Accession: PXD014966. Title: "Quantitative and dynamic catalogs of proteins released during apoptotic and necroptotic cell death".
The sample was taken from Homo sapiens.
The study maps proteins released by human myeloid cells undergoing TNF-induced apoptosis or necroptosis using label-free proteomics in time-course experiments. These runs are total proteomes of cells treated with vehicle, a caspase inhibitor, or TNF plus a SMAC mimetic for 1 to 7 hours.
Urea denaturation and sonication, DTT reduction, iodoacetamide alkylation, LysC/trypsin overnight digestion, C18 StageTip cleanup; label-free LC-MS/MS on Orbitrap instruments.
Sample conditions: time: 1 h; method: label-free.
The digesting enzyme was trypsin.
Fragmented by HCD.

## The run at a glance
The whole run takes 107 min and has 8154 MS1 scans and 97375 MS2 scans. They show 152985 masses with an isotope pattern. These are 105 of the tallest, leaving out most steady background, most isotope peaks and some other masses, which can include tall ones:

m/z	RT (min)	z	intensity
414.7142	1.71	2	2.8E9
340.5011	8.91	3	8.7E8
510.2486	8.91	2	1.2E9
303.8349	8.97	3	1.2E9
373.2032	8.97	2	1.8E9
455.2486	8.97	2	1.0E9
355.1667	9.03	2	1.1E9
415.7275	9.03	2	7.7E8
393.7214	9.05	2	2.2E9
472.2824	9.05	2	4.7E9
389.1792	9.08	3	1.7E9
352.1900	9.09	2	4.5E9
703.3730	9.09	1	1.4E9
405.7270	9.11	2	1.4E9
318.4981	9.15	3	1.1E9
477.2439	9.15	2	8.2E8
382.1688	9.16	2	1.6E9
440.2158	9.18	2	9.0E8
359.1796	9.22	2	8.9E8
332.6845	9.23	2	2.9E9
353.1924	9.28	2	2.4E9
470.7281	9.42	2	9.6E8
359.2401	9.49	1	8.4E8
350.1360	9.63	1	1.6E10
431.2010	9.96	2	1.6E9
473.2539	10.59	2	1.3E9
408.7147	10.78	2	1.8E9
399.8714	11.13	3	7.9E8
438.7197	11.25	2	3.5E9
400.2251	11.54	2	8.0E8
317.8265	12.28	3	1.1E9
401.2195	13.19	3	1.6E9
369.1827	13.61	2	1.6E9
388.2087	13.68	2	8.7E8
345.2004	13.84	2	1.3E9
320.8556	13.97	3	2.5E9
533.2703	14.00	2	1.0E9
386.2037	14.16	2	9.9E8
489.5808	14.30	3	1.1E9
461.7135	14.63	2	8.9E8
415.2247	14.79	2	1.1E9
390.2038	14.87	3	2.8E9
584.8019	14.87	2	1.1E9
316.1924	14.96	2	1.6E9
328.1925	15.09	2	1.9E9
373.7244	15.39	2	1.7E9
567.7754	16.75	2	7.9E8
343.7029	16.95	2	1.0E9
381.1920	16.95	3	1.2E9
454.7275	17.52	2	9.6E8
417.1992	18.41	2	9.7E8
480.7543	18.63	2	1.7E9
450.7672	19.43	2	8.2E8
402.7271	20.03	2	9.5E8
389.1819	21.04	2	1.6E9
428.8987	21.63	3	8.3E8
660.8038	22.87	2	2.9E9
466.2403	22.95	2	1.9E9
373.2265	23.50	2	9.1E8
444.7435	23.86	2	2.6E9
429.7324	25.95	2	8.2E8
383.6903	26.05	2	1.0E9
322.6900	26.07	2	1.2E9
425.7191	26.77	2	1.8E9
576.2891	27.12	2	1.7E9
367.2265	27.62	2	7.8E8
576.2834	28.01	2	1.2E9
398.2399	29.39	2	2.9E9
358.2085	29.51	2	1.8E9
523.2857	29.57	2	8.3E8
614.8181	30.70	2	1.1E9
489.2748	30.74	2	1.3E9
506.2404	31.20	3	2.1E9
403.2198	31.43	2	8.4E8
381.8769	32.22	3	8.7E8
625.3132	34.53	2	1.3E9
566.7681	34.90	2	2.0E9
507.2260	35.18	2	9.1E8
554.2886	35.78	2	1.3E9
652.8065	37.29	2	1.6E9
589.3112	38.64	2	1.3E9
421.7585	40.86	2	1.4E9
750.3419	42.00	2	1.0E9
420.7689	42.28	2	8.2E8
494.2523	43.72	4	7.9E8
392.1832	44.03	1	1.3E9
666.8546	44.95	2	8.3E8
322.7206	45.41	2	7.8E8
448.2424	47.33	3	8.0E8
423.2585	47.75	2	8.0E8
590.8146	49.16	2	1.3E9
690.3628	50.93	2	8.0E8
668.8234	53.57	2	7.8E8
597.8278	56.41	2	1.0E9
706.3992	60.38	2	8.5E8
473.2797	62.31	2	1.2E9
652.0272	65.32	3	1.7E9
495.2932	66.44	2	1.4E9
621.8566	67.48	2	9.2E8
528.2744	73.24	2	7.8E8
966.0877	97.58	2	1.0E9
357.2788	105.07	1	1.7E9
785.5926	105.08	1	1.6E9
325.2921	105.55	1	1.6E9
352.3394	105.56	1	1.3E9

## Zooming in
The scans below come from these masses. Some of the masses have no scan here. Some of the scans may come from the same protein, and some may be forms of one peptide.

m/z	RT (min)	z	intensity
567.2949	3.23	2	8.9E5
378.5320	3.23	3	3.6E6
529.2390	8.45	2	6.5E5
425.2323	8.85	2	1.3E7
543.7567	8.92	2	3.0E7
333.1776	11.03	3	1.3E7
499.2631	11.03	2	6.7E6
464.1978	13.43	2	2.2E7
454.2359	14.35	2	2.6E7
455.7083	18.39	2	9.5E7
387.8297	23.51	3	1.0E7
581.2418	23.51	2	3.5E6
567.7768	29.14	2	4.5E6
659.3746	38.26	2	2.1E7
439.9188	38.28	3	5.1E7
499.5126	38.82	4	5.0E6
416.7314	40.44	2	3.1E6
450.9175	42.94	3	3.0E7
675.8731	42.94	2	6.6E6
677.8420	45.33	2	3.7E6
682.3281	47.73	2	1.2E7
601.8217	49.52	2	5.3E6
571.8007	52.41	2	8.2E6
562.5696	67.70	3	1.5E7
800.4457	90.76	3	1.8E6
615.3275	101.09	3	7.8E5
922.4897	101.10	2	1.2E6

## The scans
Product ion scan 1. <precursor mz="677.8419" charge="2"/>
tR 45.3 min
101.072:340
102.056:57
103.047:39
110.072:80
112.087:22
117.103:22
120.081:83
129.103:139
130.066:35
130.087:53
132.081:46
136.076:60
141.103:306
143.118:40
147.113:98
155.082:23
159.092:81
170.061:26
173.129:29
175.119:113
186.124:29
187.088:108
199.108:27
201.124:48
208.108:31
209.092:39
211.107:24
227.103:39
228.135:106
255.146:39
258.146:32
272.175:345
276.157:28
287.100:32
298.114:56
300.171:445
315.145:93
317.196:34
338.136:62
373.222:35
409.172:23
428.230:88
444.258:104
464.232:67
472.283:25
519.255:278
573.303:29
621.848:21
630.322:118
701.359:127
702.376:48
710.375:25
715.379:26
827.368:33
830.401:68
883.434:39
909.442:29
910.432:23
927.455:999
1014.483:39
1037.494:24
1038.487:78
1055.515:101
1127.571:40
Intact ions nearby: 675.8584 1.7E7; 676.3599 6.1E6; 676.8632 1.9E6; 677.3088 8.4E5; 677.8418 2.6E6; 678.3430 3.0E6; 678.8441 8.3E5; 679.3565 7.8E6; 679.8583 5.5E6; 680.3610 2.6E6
Ions assigned:
* 175.119 = y1
* 272.175 = y2
* 373.222 = y3
* 444.258 = y4
* 573.303 = y5
* 630.322 = y6
* 701.359 = y7
* 830.401 = y8
* 927.455 = y9
* 464.232 = y9++
* 1055.515 = y10
* 300.171 = b2
* 428.230 = b3
* 255.146 = y2-NH3
* 909.442 = y9-H2O
* 910.432 = y9-NH3
* 1037.494 = y10-H2O
* 1038.487 = y10-NH3
* 519.255 = y10-H2O++
* 199.108 = TP internal
* 209.092 = PE-H2O internal
* 227.103 = PE internal
* 315.145 = WQ internal
* 101.072 = immonium Q
* 102.056 = immonium E
* 112.087 = immonium R-NH3
* 159.092 = immonium W
Best hit: LWQPEAGEATPR
Chance of being right: 0.99
Source protein: PML-RARA-regulated adapter molecule 1 (PRAM1, Q96QH2)

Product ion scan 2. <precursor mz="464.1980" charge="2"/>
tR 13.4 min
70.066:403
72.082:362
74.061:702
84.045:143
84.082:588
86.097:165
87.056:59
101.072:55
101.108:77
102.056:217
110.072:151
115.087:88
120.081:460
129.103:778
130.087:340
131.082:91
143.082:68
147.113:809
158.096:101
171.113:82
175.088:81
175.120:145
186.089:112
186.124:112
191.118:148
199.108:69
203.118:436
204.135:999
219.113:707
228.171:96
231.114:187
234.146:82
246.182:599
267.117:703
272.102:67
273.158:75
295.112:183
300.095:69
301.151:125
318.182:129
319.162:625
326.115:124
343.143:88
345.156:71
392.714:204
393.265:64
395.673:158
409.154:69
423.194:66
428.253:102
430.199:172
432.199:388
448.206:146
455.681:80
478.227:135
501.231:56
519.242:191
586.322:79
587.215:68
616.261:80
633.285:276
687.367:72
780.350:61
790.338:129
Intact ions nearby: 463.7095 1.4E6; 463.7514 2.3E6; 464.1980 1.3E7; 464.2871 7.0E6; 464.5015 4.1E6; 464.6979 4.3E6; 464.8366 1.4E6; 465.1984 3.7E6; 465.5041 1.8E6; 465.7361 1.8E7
Ions assigned:
* 147.113 = y1
* 204.135 = y2
* 319.162 = y3
* 448.206 = y4
* 519.242 = y5
* 633.285 = y6
* 780.350 = y7
* 295.112 = b2
* 409.154 = b3
* 129.103 = y1-H2O
* 130.087 = y1-NH3
* 186.124 = y2-H2O
* 301.151 = y3-H2O
* 430.199 = y4-H2O
* 501.231 = y5-H2O
* 616.261 = y6-NH3
* 231.114 = b2-CH4SO
* 345.156 = b3-CH4SO
* 267.117 = a2
* 432.199 = p-CH4SO++
* 455.681 = p-NH3++
* 84.045 = immonium E-H2O
* 84.082 = immonium K-NH3
* 87.056 = immonium N
* 101.108 = immonium K
* 102.056 = immonium E
* 120.081 = immonium F
Best hit: M(+15.99)FNAEN(+0.98)GK
Chance of being right: 0.98
Source protein: Transaldolase (TALDO1, P37837)

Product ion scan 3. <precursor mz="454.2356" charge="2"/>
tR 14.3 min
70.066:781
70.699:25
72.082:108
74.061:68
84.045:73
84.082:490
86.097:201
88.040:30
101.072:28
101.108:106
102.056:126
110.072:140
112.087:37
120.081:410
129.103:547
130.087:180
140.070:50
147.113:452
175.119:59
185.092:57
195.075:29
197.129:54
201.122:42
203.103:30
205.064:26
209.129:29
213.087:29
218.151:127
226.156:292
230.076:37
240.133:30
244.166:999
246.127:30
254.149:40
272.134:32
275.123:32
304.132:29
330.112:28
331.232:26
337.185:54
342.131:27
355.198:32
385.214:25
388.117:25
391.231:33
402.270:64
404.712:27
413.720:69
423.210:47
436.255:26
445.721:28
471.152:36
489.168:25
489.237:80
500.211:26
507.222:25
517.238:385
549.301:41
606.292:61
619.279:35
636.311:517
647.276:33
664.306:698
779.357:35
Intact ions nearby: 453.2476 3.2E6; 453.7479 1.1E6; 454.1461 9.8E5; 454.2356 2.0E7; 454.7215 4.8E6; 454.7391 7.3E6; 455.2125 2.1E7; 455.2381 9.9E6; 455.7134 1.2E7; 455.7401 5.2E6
Ions assigned:
* 147.113 = y1
* 244.166 = y2
* 391.231 = y3
* 549.301 = y5
* 272.134 = b2
* 517.238 = b5
* 664.306 = b6
* 129.103 = y1-H2O
* 130.087 = y1-NH3
* 226.156 = y2-H2O
* 500.211 = b5-NH3
* 647.276 = b6-NH3
* 636.311 = a6
* 445.721 = p-NH3++
* 70.066 = immonium P
* 84.082 = immonium K-NH3
* 88.040 = immonium D
* 101.108 = immonium K
* 112.087 = immonium R-NH3
* 120.081 = immonium F
Best hit: RDSSAFPK
Chance of being right: 0.99
Source protein: PML-RARA-regulated adapter molecule 1 (PRAM1, Q96QH2)

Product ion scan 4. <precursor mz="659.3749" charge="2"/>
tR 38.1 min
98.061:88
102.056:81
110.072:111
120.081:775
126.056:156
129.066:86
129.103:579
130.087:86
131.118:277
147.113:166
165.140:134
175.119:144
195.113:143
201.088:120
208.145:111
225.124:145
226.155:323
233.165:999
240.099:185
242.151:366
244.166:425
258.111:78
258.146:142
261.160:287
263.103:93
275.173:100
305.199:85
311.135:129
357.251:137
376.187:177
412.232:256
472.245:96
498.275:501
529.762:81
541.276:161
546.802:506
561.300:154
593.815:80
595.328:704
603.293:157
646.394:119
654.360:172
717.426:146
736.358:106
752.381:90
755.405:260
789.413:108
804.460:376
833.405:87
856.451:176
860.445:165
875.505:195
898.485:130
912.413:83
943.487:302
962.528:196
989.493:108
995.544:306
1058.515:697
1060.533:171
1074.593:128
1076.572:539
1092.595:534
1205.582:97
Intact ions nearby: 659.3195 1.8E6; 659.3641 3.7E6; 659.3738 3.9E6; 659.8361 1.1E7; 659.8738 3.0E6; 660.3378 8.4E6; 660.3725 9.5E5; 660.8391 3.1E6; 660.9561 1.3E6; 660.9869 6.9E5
Ions assigned:
* 147.113 = y1
* 244.166 = y2
* 357.251 = y3
* 898.485 = y8
* 995.544 = y9
* 498.275 = y9++
* 1092.595 = y10
* 546.802 = y10++
* 595.328 = y11++
* 226.155 = b2
* 1074.593 = b10
* 129.103 = y1-H2O
* 130.087 = y1-NH3
* 208.145 = b2-H2O
* 305.199 = b3-H2O
* 943.487 = b9-H2O
* 472.245 = b9-H2O++
* 102.056 = immonium E
Best hit: KPPPPEVTDLPK
Chance of being right: 0.99
Source protein: PML-RARA-regulated adapter molecule 1 (PRAM1, Q96QH2)
Further peaks fit a co-eluting peptide: LFDSTTLEHQK, charge 2, m/z 659.84; its peaks: b2 261.160, y2 275.173, b3 376.187, y3 412.232, y4 541.276, y5 654.360, y6 755.405, y7 856.451, y9 1058.515, y10 1205.582

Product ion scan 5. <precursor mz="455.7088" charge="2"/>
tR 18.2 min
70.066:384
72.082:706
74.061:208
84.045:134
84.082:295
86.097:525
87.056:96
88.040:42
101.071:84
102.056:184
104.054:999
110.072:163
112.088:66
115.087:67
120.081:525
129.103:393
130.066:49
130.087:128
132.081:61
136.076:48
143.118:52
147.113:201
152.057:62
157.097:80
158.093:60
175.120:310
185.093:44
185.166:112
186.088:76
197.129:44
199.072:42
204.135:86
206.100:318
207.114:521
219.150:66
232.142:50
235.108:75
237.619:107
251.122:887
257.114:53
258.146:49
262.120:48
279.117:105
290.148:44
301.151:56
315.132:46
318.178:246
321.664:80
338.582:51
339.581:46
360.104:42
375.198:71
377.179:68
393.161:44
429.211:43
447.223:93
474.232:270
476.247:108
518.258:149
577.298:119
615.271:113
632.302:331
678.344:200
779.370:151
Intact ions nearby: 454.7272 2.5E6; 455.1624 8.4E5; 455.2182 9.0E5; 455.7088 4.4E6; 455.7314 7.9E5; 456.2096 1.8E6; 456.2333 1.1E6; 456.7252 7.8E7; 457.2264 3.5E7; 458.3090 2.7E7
Ions assigned:
* 147.113 = y1
* 204.135 = y2
* 318.178 = y3
* 447.223 = y4
* 518.258 = y5
* 632.302 = y6
* 779.370 = y7
* 279.117 = b2
* 393.161 = b3
* 129.103 = y1-H2O
* 130.087 = y1-NH3
* 301.151 = y3-NH3
* 429.211 = y4-H2O
* 615.271 = y6-NH3
* 251.122 = a2
* 315.132 = NAE internal
* 84.045 = immonium E-H2O
* 84.082 = immonium K-NH3
* 87.056 = immonium N
* 102.056 = immonium E
* 104.054 = immonium M
* 120.081 = immonium F
Best hit: MFNAENGK
Chance of being right: 0.99
Source protein: Transaldolase (TALDO1, P37837)

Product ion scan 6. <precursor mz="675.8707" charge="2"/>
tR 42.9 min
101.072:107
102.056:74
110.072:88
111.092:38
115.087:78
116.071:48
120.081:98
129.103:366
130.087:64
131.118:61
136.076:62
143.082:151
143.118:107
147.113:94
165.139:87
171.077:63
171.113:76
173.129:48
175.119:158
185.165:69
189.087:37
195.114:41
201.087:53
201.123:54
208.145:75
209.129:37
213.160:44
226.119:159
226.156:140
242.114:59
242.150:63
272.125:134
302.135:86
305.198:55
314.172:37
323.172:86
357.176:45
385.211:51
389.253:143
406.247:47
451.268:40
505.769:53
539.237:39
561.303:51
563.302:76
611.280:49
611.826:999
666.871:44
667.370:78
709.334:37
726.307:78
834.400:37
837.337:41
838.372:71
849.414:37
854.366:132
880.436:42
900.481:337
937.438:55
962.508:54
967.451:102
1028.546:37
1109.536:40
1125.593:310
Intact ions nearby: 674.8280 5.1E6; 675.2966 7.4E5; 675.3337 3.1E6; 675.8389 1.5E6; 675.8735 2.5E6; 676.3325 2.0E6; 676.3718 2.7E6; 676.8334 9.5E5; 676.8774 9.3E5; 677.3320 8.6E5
Ions assigned:
* 175.119 = y1
* 389.253 = y3
* 561.303 = y5
* 900.481 = y8
* 1028.546 = y9
* 1125.593 = y10
* 563.302 = y10++
* 611.826 = y11++
* 226.156 = b2
* 451.268 = b4
* 505.769 = y9-H2O++
* 208.145 = b2-H2O
* 209.129 = b2-NH3
* 305.198 = b3-H2O
* 666.871 = p-H2O++
* 143.118 = LG-CO internal
* 171.113 = LG internal
* 195.114 = PP internal
* 226.119 = PQ internal
* 323.172 = PPQ internal
* 101.072 = immonium Q
* 102.056 = immonium E
Best hit: KPPQPELGDLTR
Chance of being right: 0.99
Source protein: PML-RARA-regulated adapter molecule 1 (PRAM1, Q96QH2)
Further peaks fit a co-eluting peptide: SDVLVEYQGEGR, charge 2, m/z 676.33; its peaks: b3 302.135, y6 709.334, y7 838.372, y8 937.438

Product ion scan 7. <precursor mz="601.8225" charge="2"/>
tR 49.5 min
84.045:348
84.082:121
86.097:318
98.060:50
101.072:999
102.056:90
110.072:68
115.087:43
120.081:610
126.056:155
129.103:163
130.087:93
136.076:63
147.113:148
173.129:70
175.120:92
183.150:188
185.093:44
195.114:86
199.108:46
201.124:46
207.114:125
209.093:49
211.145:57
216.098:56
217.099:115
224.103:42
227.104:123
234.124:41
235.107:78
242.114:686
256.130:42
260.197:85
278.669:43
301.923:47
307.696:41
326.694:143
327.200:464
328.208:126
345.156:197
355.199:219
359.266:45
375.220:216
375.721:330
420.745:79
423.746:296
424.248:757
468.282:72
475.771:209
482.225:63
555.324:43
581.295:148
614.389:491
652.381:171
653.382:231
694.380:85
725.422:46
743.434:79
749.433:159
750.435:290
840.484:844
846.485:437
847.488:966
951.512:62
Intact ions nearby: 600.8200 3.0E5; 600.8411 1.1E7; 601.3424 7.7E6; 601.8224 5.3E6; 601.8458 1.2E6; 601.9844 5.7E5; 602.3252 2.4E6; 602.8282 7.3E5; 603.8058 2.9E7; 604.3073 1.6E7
Ions assigned:
* 147.113 = y1
* 260.197 = y2
* 359.266 = y3
* 614.389 = y6
* 307.696 = y6++
* 743.434 = y7
* 840.484 = y8
* 420.745 = y8++
* 235.107 = b2
* 129.103 = y1-H2O
* 130.087 = y1-NH3
* 725.422 = y7-H2O
* 951.512 = y9-NH3
* 475.771 = y9-H2O++
* 217.099 = b2-H2O
* 345.156 = b3-H2O
* 207.114 = a2
* 256.130 = PSA internal
* 468.282 = PSAVL internal
* 482.225 = PEPSA internal
* 581.295 = PEPSAV internal
* 84.045 = immonium E-H2O
* 84.082 = immonium K-NH3
* 86.097 = immonium L/I
* 101.072 = immonium Q
* 102.056 = immonium E
* 120.081 = immonium F
Best hit: FSQPEPSAVLK
Chance of being right: 0.99
Source protein: PML-RARA-regulated adapter molecule 1 (PRAM1, Q96QH2)
Further peaks fit a co-eluting peptide: SGPLPPPPPVSR, charge 2, m/z 600.84; its peaks: y1 175.120, b3 242.114, b4 355.199, y5 555.324, y6 652.381, y7 749.433, y8 846.485

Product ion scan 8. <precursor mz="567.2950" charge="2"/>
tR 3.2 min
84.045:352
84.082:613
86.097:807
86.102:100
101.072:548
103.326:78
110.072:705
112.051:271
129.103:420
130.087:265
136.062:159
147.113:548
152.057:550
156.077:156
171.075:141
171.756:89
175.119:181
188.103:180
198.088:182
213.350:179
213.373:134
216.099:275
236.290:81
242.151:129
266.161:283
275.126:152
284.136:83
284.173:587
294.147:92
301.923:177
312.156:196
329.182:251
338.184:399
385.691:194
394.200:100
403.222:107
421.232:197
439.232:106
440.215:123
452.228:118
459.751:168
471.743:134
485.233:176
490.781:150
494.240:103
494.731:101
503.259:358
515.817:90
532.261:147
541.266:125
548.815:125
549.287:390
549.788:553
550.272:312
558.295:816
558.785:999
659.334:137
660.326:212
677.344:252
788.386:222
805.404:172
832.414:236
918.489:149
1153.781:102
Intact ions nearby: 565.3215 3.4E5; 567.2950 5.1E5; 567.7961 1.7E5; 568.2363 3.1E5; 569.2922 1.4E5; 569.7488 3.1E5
Ions assigned:
* 147.113 = y1
* 284.173 = y2
* 421.232 = y3
* 549.287 = y4
* 677.344 = y5
* 805.404 = y6
* 918.489 = y7
* 459.751 = y7++
* 503.259 = y8++
* 216.099 = b2
* 329.182 = b3
* 494.240 = b8++
* 129.103 = y1-H2O
* 130.087 = y1-NH3
* 266.161 = y2-H2O
* 403.222 = y3-H2O
* 532.261 = y4-NH3
* 660.326 = y5-NH3
* 788.386 = y6-NH3
* 198.088 = b2-H2O
* 312.156 = b3-NH3
* 439.232 = b4-H2O
* 440.215 = b4-NH3
* 832.414 = b7-H2O
* 485.233 = b8-H2O++
* 101.072 = a1
* 188.103 = a2
* 558.295 = p-H2O++
* 558.785 = p-NH3++
* 242.151 = LQ internal
* 275.126 = HH internal
* 84.045 = immonium Q-NH3
* 84.082 = immonium K-NH3
* 86.097 = immonium L/I
* 110.072 = immonium H
Best hit: QSLQQQHHK
Chance of being right: 0.99
Source protein: WD repeat-containing protein 46 (WDR46, O15213)

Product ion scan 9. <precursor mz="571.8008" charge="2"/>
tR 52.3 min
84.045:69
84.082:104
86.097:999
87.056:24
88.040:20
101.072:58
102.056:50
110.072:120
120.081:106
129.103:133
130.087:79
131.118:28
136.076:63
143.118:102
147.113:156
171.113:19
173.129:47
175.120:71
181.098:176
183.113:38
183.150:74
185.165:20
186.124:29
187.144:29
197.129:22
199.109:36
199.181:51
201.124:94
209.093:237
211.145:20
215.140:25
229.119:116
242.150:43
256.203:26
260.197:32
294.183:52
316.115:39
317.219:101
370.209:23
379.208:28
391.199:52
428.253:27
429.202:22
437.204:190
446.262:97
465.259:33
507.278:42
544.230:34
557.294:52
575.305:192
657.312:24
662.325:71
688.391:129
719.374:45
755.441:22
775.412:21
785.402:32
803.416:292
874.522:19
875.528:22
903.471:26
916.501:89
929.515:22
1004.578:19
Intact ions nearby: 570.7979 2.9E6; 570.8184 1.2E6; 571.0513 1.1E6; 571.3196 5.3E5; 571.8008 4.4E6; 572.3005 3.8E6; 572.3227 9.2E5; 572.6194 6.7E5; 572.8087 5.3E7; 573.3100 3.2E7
Ions assigned:
* 147.113 = y1
* 260.197 = y2
* 317.219 = y3
* 446.262 = y4
* 575.305 = y5
* 688.391 = y6
* 803.416 = y7
* 916.501 = y8
* 507.278 = y9++
* 129.103 = y1-H2O
* 130.087 = y1-NH3
* 428.253 = y4-H2O
* 557.294 = y5-H2O
* 785.402 = y7-H2O
* 209.093 = b2-H2O
* 437.204 = b4-H2O
* 102.056 = a1
* 199.109 = a2
* 143.118 = GI-CO internal
* 171.113 = GI internal
* 183.150 = PI-CO internal
* 201.124 = ID-CO internal
* 211.145 = PI internal
* 229.119 = ID internal
* 316.115 = EEG internal
* 429.202 = IEEG internal
* 84.045 = immonium E-H2O
* 84.082 = immonium K-NH3
* 86.097 = immonium L/I
* 88.040 = immonium D
Best hit: EPIDIEEGIK
Chance of being right: 0.99
Source protein: Succinate--CoA ligase [ADP-forming] subunit beta, mitochondrial (SUCLA2, Q9P2R7)

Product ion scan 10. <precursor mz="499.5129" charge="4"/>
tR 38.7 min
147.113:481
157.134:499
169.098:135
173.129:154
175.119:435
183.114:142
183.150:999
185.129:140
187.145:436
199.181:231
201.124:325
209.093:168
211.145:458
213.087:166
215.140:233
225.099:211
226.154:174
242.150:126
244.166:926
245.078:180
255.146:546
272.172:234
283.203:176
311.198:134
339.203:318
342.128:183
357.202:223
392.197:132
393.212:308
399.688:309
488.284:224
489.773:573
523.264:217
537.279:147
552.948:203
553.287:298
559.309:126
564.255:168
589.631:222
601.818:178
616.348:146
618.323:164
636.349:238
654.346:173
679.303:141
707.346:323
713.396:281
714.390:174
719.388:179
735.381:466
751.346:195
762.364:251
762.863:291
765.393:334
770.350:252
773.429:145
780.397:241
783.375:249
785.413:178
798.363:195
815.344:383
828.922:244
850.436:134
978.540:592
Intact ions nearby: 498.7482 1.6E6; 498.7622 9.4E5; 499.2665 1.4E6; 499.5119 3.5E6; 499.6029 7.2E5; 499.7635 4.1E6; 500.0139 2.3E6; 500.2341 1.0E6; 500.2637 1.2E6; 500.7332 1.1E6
Ions assigned:
* 147.113 = y1
* 244.166 = y2
* 654.346 = y6
* 978.540 = y9
* 489.773 = y9++
* 601.818 = y11++
* 780.397 = y14++
* 828.922 = y15++
* 552.948 = y15+++
* 211.145 = b2
* 339.203 = b3
* 226.154 = y2-H2O
* 183.150 = a2
* 342.128 = PDE internal
* 679.303 = PDELSH internal
* 553.287 = y15+++ 13C
Best hit: PLQPDELSHPARPPSEPK
Chance of being right: 0.90
Source protein: PML-RARA-regulated adapter molecule 1 (PRAM1, Q96QH2)

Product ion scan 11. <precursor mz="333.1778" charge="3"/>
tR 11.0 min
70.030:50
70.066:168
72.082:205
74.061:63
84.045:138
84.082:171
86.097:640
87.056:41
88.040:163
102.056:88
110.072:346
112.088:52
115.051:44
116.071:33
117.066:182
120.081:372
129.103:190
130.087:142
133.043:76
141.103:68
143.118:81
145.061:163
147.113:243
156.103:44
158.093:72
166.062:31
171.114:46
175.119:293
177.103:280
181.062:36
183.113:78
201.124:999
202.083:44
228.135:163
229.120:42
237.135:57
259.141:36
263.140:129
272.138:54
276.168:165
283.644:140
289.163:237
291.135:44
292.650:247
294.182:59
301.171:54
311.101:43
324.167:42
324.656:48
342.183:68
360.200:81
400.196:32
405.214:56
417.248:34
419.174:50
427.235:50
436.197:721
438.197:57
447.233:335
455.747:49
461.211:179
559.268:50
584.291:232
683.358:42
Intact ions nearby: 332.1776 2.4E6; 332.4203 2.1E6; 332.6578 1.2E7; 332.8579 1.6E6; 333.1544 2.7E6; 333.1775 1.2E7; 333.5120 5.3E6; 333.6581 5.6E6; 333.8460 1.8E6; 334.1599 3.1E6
Ions assigned:
* 175.119 = y1
* 360.200 = y4
* 447.233 = y5
* 584.291 = y6
* 292.650 = y6++
* 683.358 = y7
* 342.183 = y7++
* 427.235 = y9++
* 455.747 = y10++
* 145.061 = b2
* 202.083 = b3
* 158.093 = y1-NH3
* 283.644 = y6-H2O++
* 117.066 = a2
* 228.135 = GGL internal
* 324.167 = VHS internal
* 72.082 = immonium V
* 86.097 = immonium L/I
* 110.072 = immonium H
* 112.088 = immonium R-NH3
Best hit: SGGLVHSGGAR
Chance of being right: 0.99
Source protein: PML-RARA-regulated adapter molecule 1 (PRAM1, Q96QH2)

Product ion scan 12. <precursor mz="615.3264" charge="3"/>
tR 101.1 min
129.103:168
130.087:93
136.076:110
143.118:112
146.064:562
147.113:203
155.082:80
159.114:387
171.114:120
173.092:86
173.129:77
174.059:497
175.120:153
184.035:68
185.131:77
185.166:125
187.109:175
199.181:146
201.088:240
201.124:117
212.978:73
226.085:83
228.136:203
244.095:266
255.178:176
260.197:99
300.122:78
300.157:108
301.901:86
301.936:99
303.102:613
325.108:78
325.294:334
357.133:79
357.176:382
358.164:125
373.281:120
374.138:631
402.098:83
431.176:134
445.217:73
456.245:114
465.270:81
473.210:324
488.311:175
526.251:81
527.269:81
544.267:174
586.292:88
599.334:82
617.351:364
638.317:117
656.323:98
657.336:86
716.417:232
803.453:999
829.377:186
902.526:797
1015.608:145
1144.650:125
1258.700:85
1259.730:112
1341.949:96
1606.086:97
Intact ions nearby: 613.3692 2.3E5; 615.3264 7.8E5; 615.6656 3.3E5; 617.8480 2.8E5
Ions assigned:
* 147.113 = y1
* 260.197 = y2
* 373.281 = y3
* 488.311 = y4
* 617.351 = y5
* 716.417 = y6
* 803.453 = y7
* 902.526 = y8
* 1015.608 = y9
* 1144.650 = y10
* 1258.700 = y11
* 174.059 = b1
* 303.102 = b2
* 374.138 = b3
* 473.210 = b4
* 586.292 = b5
* 829.377 = b7
* 129.103 = y1-H2O
* 130.087 = y1-NH3
* 599.334 = y5-H2O
* 146.064 = a1
* 445.217 = a4
* 143.118 = AV-CO internal
* 159.114 = VS-CO internal
* 171.114 = AV internal
* 173.092 = EA-CO internal
* 187.109 = VS internal
* 201.088 = EA internal
* 226.085 = NE-H2O internal
* 228.136 = LN internal
* 244.095 = NE internal
* 300.157 = EAV internal
* 357.176 = LNE internal
* 358.164 = EDL internal
* 431.176 = SVED internal
* 456.245 = VLNE internal
Best hit: (+42.01)-MEAVLNELVSVEDLLK
Chance of being right: 0.99
Source protein: Mitochondrial fission 1 protein (FIS1, Q9Y3D6)

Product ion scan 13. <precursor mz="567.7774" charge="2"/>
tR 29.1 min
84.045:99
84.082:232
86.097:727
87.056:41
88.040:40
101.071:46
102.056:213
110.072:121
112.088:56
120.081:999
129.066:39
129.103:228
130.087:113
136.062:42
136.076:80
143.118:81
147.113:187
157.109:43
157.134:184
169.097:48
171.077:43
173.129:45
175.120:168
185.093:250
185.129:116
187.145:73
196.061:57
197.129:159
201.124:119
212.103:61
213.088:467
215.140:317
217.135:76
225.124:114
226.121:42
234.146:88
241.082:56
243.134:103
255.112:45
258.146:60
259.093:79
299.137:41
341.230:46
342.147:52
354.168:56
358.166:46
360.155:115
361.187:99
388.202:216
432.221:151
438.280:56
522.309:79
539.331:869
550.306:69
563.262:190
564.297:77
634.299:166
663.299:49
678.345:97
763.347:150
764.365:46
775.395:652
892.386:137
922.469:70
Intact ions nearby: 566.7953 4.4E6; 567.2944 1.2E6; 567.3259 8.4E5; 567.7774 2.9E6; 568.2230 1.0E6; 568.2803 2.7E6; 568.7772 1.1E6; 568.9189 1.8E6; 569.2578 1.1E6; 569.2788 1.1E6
Ions assigned:
* 147.113 = y1
* 564.297 = y6
* 678.345 = y7
* 775.395 = y8
* 388.202 = y8++
* 922.469 = y9
* 213.088 = b2
* 360.155 = b3
* 129.103 = y1-H2O
* 130.087 = y1-NH3
* 201.124 = y2-NH3
* 342.147 = b3-H2O
* 88.040 = a1
* 185.093 = a2
* 299.137 = PNS internal
* 84.082 = immonium K-NH3
* 87.056 = immonium N
* 120.081 = immonium F
Best hit: DPFPNSSTAAK
Chance of being right: 0.99
Source protein: Disintegrin and metalloproteinase domain-containing protein 17 (ADAM17, P78536)

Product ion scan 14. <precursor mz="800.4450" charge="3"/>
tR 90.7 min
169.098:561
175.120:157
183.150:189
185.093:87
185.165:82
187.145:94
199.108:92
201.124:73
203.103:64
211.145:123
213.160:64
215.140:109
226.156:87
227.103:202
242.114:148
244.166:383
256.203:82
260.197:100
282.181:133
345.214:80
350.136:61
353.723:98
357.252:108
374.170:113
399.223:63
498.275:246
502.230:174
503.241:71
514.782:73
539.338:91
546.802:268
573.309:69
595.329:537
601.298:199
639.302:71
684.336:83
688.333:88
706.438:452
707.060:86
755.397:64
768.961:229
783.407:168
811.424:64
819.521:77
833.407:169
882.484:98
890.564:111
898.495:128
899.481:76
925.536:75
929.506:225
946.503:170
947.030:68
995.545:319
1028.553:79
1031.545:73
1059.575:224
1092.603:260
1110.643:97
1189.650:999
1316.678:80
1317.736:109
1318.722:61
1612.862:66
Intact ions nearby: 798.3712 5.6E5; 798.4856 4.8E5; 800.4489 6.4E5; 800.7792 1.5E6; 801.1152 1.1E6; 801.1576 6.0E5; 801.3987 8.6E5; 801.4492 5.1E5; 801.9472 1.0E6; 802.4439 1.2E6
Against scan 4, this peptide measures about 1081.58 Da heavier. The peaks in common include that scan's y2, y3, y8, y9, y9++, y10, y10++ and y11++.
Ions assigned:
* 244.166 = y2
* 357.252 = y3
* 898.495 = y8
* 995.545 = y9
* 498.275 = y9++
* 1092.603 = y10
* 546.802 = y10++
* 1189.650 = y11
* 595.329 = y11++
* 1317.736 = y12
* 1059.575 = y20++
* 169.098 = b2
* 282.181 = b3
* 783.407 = b8
* 882.484 = b9
* 226.156 = y2-H2O
* 183.150 = PL-CO internal
* 199.108 = PE-CO internal
* 201.124 = SL internal
* 211.145 = PL internal
* 227.103 = PE internal
* 374.170 = PEF internal
* 502.230 = PEFGA internal
* 601.298 = PEFGAV internal
* 639.302 = PPEVTD internal
Best hit: APLPEFGAVSLKPPPPEVTDLPK
Chance of being right: 0.99
Source protein: PML-RARA-regulated adapter molecule 1 (PRAM1, Q96QH2)

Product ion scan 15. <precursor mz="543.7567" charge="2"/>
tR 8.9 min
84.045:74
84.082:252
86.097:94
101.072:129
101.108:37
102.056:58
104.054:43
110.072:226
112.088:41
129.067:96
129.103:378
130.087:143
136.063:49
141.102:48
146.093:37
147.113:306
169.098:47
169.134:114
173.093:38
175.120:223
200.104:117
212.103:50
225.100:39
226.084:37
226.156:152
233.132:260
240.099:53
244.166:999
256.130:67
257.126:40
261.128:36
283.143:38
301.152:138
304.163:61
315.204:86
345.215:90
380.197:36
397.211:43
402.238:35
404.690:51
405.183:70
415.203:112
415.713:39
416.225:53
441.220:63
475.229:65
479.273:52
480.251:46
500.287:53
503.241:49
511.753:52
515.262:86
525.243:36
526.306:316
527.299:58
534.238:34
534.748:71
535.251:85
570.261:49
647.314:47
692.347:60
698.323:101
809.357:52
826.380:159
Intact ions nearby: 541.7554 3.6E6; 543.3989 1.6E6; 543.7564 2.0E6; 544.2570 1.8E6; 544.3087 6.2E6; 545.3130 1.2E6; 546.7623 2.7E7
Ions assigned:
* 175.120 = y1
* 304.163 = y2
* 441.220 = y3
* 570.261 = y4
* 698.323 = y5
* 826.380 = y6
* 261.128 = b2
* 809.357 = y6-NH3
* 404.690 = y6-H2O++
* 405.183 = y6-NH3++
* 233.132 = a2
* 511.753 = p-CH4SO++
* 534.748 = p-H2O++
* 84.045 = immonium E-H2O
* 86.097 = immonium L/I
* 101.072 = immonium Q
* 102.056 = immonium E
* 104.054 = immonium M
* 110.072 = immonium H
* 112.088 = immonium R-NH3
* 535.251 = p-H2O++ 13C
Best hit: M(+15.99)IQQEHER
Chance of being right: 0.90
Source protein: CLK4-associating serine/arginine rich protein (CLASRP, Q8N2M8)

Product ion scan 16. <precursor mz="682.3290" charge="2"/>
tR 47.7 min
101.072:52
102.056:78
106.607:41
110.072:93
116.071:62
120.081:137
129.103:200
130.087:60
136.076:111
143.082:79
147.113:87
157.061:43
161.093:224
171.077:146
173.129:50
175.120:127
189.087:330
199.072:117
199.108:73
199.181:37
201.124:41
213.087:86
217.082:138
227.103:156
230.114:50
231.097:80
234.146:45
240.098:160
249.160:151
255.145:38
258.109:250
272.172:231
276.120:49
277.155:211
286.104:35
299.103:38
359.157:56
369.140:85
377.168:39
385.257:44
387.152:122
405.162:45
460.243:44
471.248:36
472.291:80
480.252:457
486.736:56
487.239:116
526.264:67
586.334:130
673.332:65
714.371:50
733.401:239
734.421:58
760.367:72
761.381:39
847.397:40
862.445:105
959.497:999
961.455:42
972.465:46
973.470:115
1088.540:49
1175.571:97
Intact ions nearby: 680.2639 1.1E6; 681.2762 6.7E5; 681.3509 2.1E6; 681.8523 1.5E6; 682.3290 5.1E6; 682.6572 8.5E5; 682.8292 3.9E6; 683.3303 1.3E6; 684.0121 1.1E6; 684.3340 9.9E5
Ions assigned:
* 175.120 = y1
* 272.172 = y2
* 385.257 = y3
* 472.291 = y4
* 586.334 = y5
* 733.401 = y6
* 862.445 = y7
* 959.497 = y8
* 480.252 = y8++
* 1088.540 = y9
* 1175.571 = y10
* 189.087 = b2
* 276.120 = b3
* 405.162 = b4
* 255.145 = y2-NH3
* 471.248 = y8-H2O++
* 171.077 = b2-H2O
* 258.109 = b3-H2O
* 387.152 = b4-H2O
* 161.093 = a2
* 377.168 = a4
* 173.129 = SL-CO internal
* 199.072 = SE-H2O internal
* 199.108 = EP-CO internal
* 201.124 = SL internal
* 217.082 = SE internal
* 227.103 = EP internal
* 102.056 = immonium E
* 120.081 = immonium F
Best hit: TSSEPEFNSLPR
Chance of being right: 0.99
Source protein: PML-RARA-regulated adapter molecule 1 (PRAM1, Q96QH2)

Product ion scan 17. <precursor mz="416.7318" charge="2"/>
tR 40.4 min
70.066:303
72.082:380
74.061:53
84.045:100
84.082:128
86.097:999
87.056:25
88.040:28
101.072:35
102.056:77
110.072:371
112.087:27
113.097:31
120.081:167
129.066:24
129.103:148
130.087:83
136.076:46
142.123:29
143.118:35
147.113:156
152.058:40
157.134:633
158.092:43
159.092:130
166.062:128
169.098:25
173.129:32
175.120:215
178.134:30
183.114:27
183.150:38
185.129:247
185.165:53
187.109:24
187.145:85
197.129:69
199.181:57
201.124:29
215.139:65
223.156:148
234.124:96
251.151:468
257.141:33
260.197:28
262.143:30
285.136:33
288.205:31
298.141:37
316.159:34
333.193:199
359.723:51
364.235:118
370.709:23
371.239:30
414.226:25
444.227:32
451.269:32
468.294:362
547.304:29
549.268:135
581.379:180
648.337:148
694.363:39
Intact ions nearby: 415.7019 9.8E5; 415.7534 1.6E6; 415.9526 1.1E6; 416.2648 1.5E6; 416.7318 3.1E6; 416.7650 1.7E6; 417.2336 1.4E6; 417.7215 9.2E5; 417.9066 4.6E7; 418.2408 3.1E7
Ions assigned:
* 147.113 = y1
* 333.193 = y2
* 549.268 = y4
* 648.337 = y5
* 185.129 = b2
* 129.103 = y1-H2O
* 130.087 = y1-NH3
* 444.227 = y3-H2O
* 157.134 = a2
* 169.098 = VS-H2O internal
* 187.109 = VS internal
* 72.082 = immonium V
* 84.045 = immonium E-H2O
* 84.082 = immonium K-NH3
* 86.097 = immonium L/I
* 102.056 = immonium E
* 159.092 = immonium W
Best hit: ALVSEWK
Chance of being right: 0.90
Source protein: DNA damage-binding protein 1 (DDB1, Q16531)

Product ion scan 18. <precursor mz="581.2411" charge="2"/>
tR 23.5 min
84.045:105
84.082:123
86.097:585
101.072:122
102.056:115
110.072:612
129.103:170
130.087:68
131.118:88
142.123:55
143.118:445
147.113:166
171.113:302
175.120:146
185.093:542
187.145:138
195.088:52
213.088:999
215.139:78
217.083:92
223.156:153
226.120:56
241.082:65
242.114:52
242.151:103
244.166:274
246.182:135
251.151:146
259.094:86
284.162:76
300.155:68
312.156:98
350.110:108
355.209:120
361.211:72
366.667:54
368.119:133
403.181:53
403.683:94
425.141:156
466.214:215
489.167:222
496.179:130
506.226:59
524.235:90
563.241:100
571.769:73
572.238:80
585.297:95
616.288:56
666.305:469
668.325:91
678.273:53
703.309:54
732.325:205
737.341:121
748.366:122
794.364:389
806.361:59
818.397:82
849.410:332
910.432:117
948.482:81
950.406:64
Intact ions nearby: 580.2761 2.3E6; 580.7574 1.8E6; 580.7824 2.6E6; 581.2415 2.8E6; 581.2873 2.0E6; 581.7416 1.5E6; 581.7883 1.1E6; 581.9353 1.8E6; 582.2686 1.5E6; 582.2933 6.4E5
Ions assigned:
* 175.120 = y1
* 666.305 = y5
* 737.341 = y6
* 794.364 = y7
* 466.214 = y8++
* 368.119 = b3
* 425.141 = b4
* 496.179 = b5
* 350.110 = b3-H2O
* 572.238 = p-H2O++
* 226.120 = GAP internal
* 110.072 = immonium H
Best hit: DDHGAPFSC(+57.02)R
Chance of being right: 0.99
Source protein: Intercellular adhesion molecule 3 (ICAM3, P32942)

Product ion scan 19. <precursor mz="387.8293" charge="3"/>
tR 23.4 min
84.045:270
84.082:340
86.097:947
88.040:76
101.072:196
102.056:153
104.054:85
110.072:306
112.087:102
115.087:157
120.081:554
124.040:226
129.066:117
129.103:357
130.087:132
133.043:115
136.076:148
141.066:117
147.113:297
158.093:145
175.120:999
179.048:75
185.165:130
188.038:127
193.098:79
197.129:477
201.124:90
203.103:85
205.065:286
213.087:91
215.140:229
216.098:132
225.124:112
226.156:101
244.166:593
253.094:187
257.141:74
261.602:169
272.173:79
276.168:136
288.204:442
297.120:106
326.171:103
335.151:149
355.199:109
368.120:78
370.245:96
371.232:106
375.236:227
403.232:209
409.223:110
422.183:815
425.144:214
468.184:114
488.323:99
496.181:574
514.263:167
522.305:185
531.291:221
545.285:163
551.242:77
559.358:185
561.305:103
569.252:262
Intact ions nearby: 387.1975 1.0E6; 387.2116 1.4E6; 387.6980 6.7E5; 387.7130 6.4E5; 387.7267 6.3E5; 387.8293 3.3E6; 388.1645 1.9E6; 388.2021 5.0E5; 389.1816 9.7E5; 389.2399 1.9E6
The same neutral mass as scan 18, in a different charge state and at about the same time. The peaks in common include that scan's b3, b4, b5 and y1.
Ions assigned:
* 175.120 = y1
* 335.151 = y2
* 422.183 = y3
* 569.252 = y4
* 368.120 = b3
* 425.144 = b4
* 496.181 = b5
* 297.120 = b6++
* 158.093 = y1-NH3
* 551.242 = y4-H2O
* 88.040 = a1
* 468.184 = a5
* 110.072 = immonium H
* 112.087 = immonium R-NH3
* 120.081 = immonium F
* 133.043 = immonium C(cam)
Best hit: DDHGAPFSC(+57.02)R
Chance of being right: 0.99
Source protein: Intercellular adhesion molecule 3 (ICAM3, P32942)

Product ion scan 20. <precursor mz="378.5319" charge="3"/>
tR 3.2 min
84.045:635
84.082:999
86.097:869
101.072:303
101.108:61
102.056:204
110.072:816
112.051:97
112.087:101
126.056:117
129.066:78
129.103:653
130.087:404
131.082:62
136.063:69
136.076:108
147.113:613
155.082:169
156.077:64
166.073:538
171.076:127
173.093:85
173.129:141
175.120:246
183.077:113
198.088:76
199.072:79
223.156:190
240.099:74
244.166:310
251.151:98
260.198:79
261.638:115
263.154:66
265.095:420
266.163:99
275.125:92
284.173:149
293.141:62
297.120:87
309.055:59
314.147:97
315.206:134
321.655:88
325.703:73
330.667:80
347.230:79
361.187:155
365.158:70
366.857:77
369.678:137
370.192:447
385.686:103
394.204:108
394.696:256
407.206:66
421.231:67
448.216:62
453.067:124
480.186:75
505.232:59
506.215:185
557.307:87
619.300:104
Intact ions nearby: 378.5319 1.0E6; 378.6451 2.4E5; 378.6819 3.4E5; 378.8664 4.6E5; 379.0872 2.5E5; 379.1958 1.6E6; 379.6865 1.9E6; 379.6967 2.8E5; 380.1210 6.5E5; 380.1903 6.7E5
The same neutral mass as scan 8, in a different charge state and at about the same time. The peaks in common include that scan's y1, y2 and y3.
Ions assigned:
* 147.113 = y1
* 284.173 = y2
* 421.231 = y3
* 129.103 = y1-H2O
* 130.087 = y1-NH3
* 266.163 = y2-H2O
* 330.667 = y5-NH3++
* 394.696 = y6-NH3++
* 198.088 = b2-H2O
* 199.072 = b2-NH3
* 101.072 = a1
* 84.045 = immonium Q-NH3
* 84.082 = immonium K-NH3
* 86.097 = immonium L/I
* 101.108 = immonium K
* 110.072 = immonium H
Best hit: QSLQQQHHK
Chance of being right: 0.90
Source protein: WD repeat-containing protein 46 (WDR46, O15213)

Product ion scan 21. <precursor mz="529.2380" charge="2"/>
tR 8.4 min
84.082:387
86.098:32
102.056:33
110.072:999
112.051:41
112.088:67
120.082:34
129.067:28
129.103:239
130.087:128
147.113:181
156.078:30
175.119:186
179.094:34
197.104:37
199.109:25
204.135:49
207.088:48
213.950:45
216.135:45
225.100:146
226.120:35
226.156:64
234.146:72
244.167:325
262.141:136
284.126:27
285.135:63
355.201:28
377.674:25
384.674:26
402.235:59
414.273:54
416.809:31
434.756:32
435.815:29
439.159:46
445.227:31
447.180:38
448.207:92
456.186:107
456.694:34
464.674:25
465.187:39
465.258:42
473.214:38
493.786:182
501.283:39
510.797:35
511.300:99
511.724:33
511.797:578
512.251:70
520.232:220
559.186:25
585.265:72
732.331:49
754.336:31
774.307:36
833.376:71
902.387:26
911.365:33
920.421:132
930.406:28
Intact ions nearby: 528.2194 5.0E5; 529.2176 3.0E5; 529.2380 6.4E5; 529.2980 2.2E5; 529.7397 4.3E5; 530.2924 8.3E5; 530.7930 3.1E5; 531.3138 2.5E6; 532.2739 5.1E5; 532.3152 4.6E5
Ions assigned:
* 147.113 = y1
* 262.141 = y2
* 448.207 = y4
* 585.265 = y5
* 732.331 = y6
* 833.376 = y7
* 920.421 = y8
* 225.100 = b2
* 473.214 = b4
* 911.365 = b8
* 456.186 = b8++
* 129.103 = y1-H2O
* 130.087 = y1-NH3
* 284.126 = y5-H2O++
* 902.387 = y8-H2O
* 207.088 = b2-H2O
* 447.180 = b8-H2O++
* 197.104 = a2
* 520.232 = p-H2O++
* 285.135 = FH internal
* 439.159 = HGED internal
* 84.082 = immonium K-NH3
* 102.056 = immonium E
* 110.072 = immonium H
* 120.082 = immonium F
Best hit: HSTFHGEDK
Chance of being right: 0.99
Source protein: Stromal interaction molecule 1 (STIM1, Q13586)

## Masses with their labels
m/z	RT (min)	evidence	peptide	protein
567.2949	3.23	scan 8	QSLQQQHHK	WDR46
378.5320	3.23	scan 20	QSLQQQHHK	WDR46
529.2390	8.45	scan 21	HSTFHGEDK	STIM1
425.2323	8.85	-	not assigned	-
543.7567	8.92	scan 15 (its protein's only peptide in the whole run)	M(+15.99)IQQEHER	CLASRP (rests on one peptide)
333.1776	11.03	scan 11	SGGLVHSGGAR	PRAM1
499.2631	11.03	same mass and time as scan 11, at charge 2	SGGLVHSGGAR	PRAM1
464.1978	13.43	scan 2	M(+15.99)FNAEN(+0.98)GK	TALDO1
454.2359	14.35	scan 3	RDSSAFPK	PRAM1
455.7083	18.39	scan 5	MFNAENGK	TALDO1
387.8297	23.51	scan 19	DDHGAPFSC(+57.02)R	ICAM3
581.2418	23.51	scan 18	DDHGAPFSC(+57.02)R	ICAM3
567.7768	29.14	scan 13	DPFPNSSTAAK	ADAM17
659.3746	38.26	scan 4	KPPPPEVTDLPK	PRAM1
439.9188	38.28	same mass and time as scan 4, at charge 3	KPPPPEVTDLPK	PRAM1
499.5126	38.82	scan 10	PLQPDELSHPARPPSEPK	PRAM1
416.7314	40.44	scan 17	ALVSEWK	DDB1
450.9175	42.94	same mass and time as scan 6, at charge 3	KPPQPELGDLTR	PRAM1
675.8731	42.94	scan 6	KPPQPELGDLTR	PRAM1
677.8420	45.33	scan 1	LWQPEAGEATPR	PRAM1
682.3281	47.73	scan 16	TSSEPEFNSLPR	PRAM1
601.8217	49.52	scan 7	FSQPEPSAVLK	PRAM1
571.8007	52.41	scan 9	EPIDIEEGIK	SUCLA2
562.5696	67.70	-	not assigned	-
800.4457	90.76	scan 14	APLPEFGAVSLKPPPPEVTDLPK	PRAM1
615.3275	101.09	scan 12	(+42.01)-MEAVLNELVSVEDLLK	FIS1
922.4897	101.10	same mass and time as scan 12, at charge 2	(+42.01)-MEAVLNELVSVEDLLK	FIS1

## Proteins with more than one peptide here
- Scans 1, 3, 4, 6, 7, 10, 11, 14 and 16: 9 peptides of PML-RARA-regulated adapter molecule 1 (PRAM1, Q96QH2). These scans cover residues 59-81, 167-184, 192-203, 264-271, 284-295, 332-343, 357-367 and 420-430 of its 670 residues.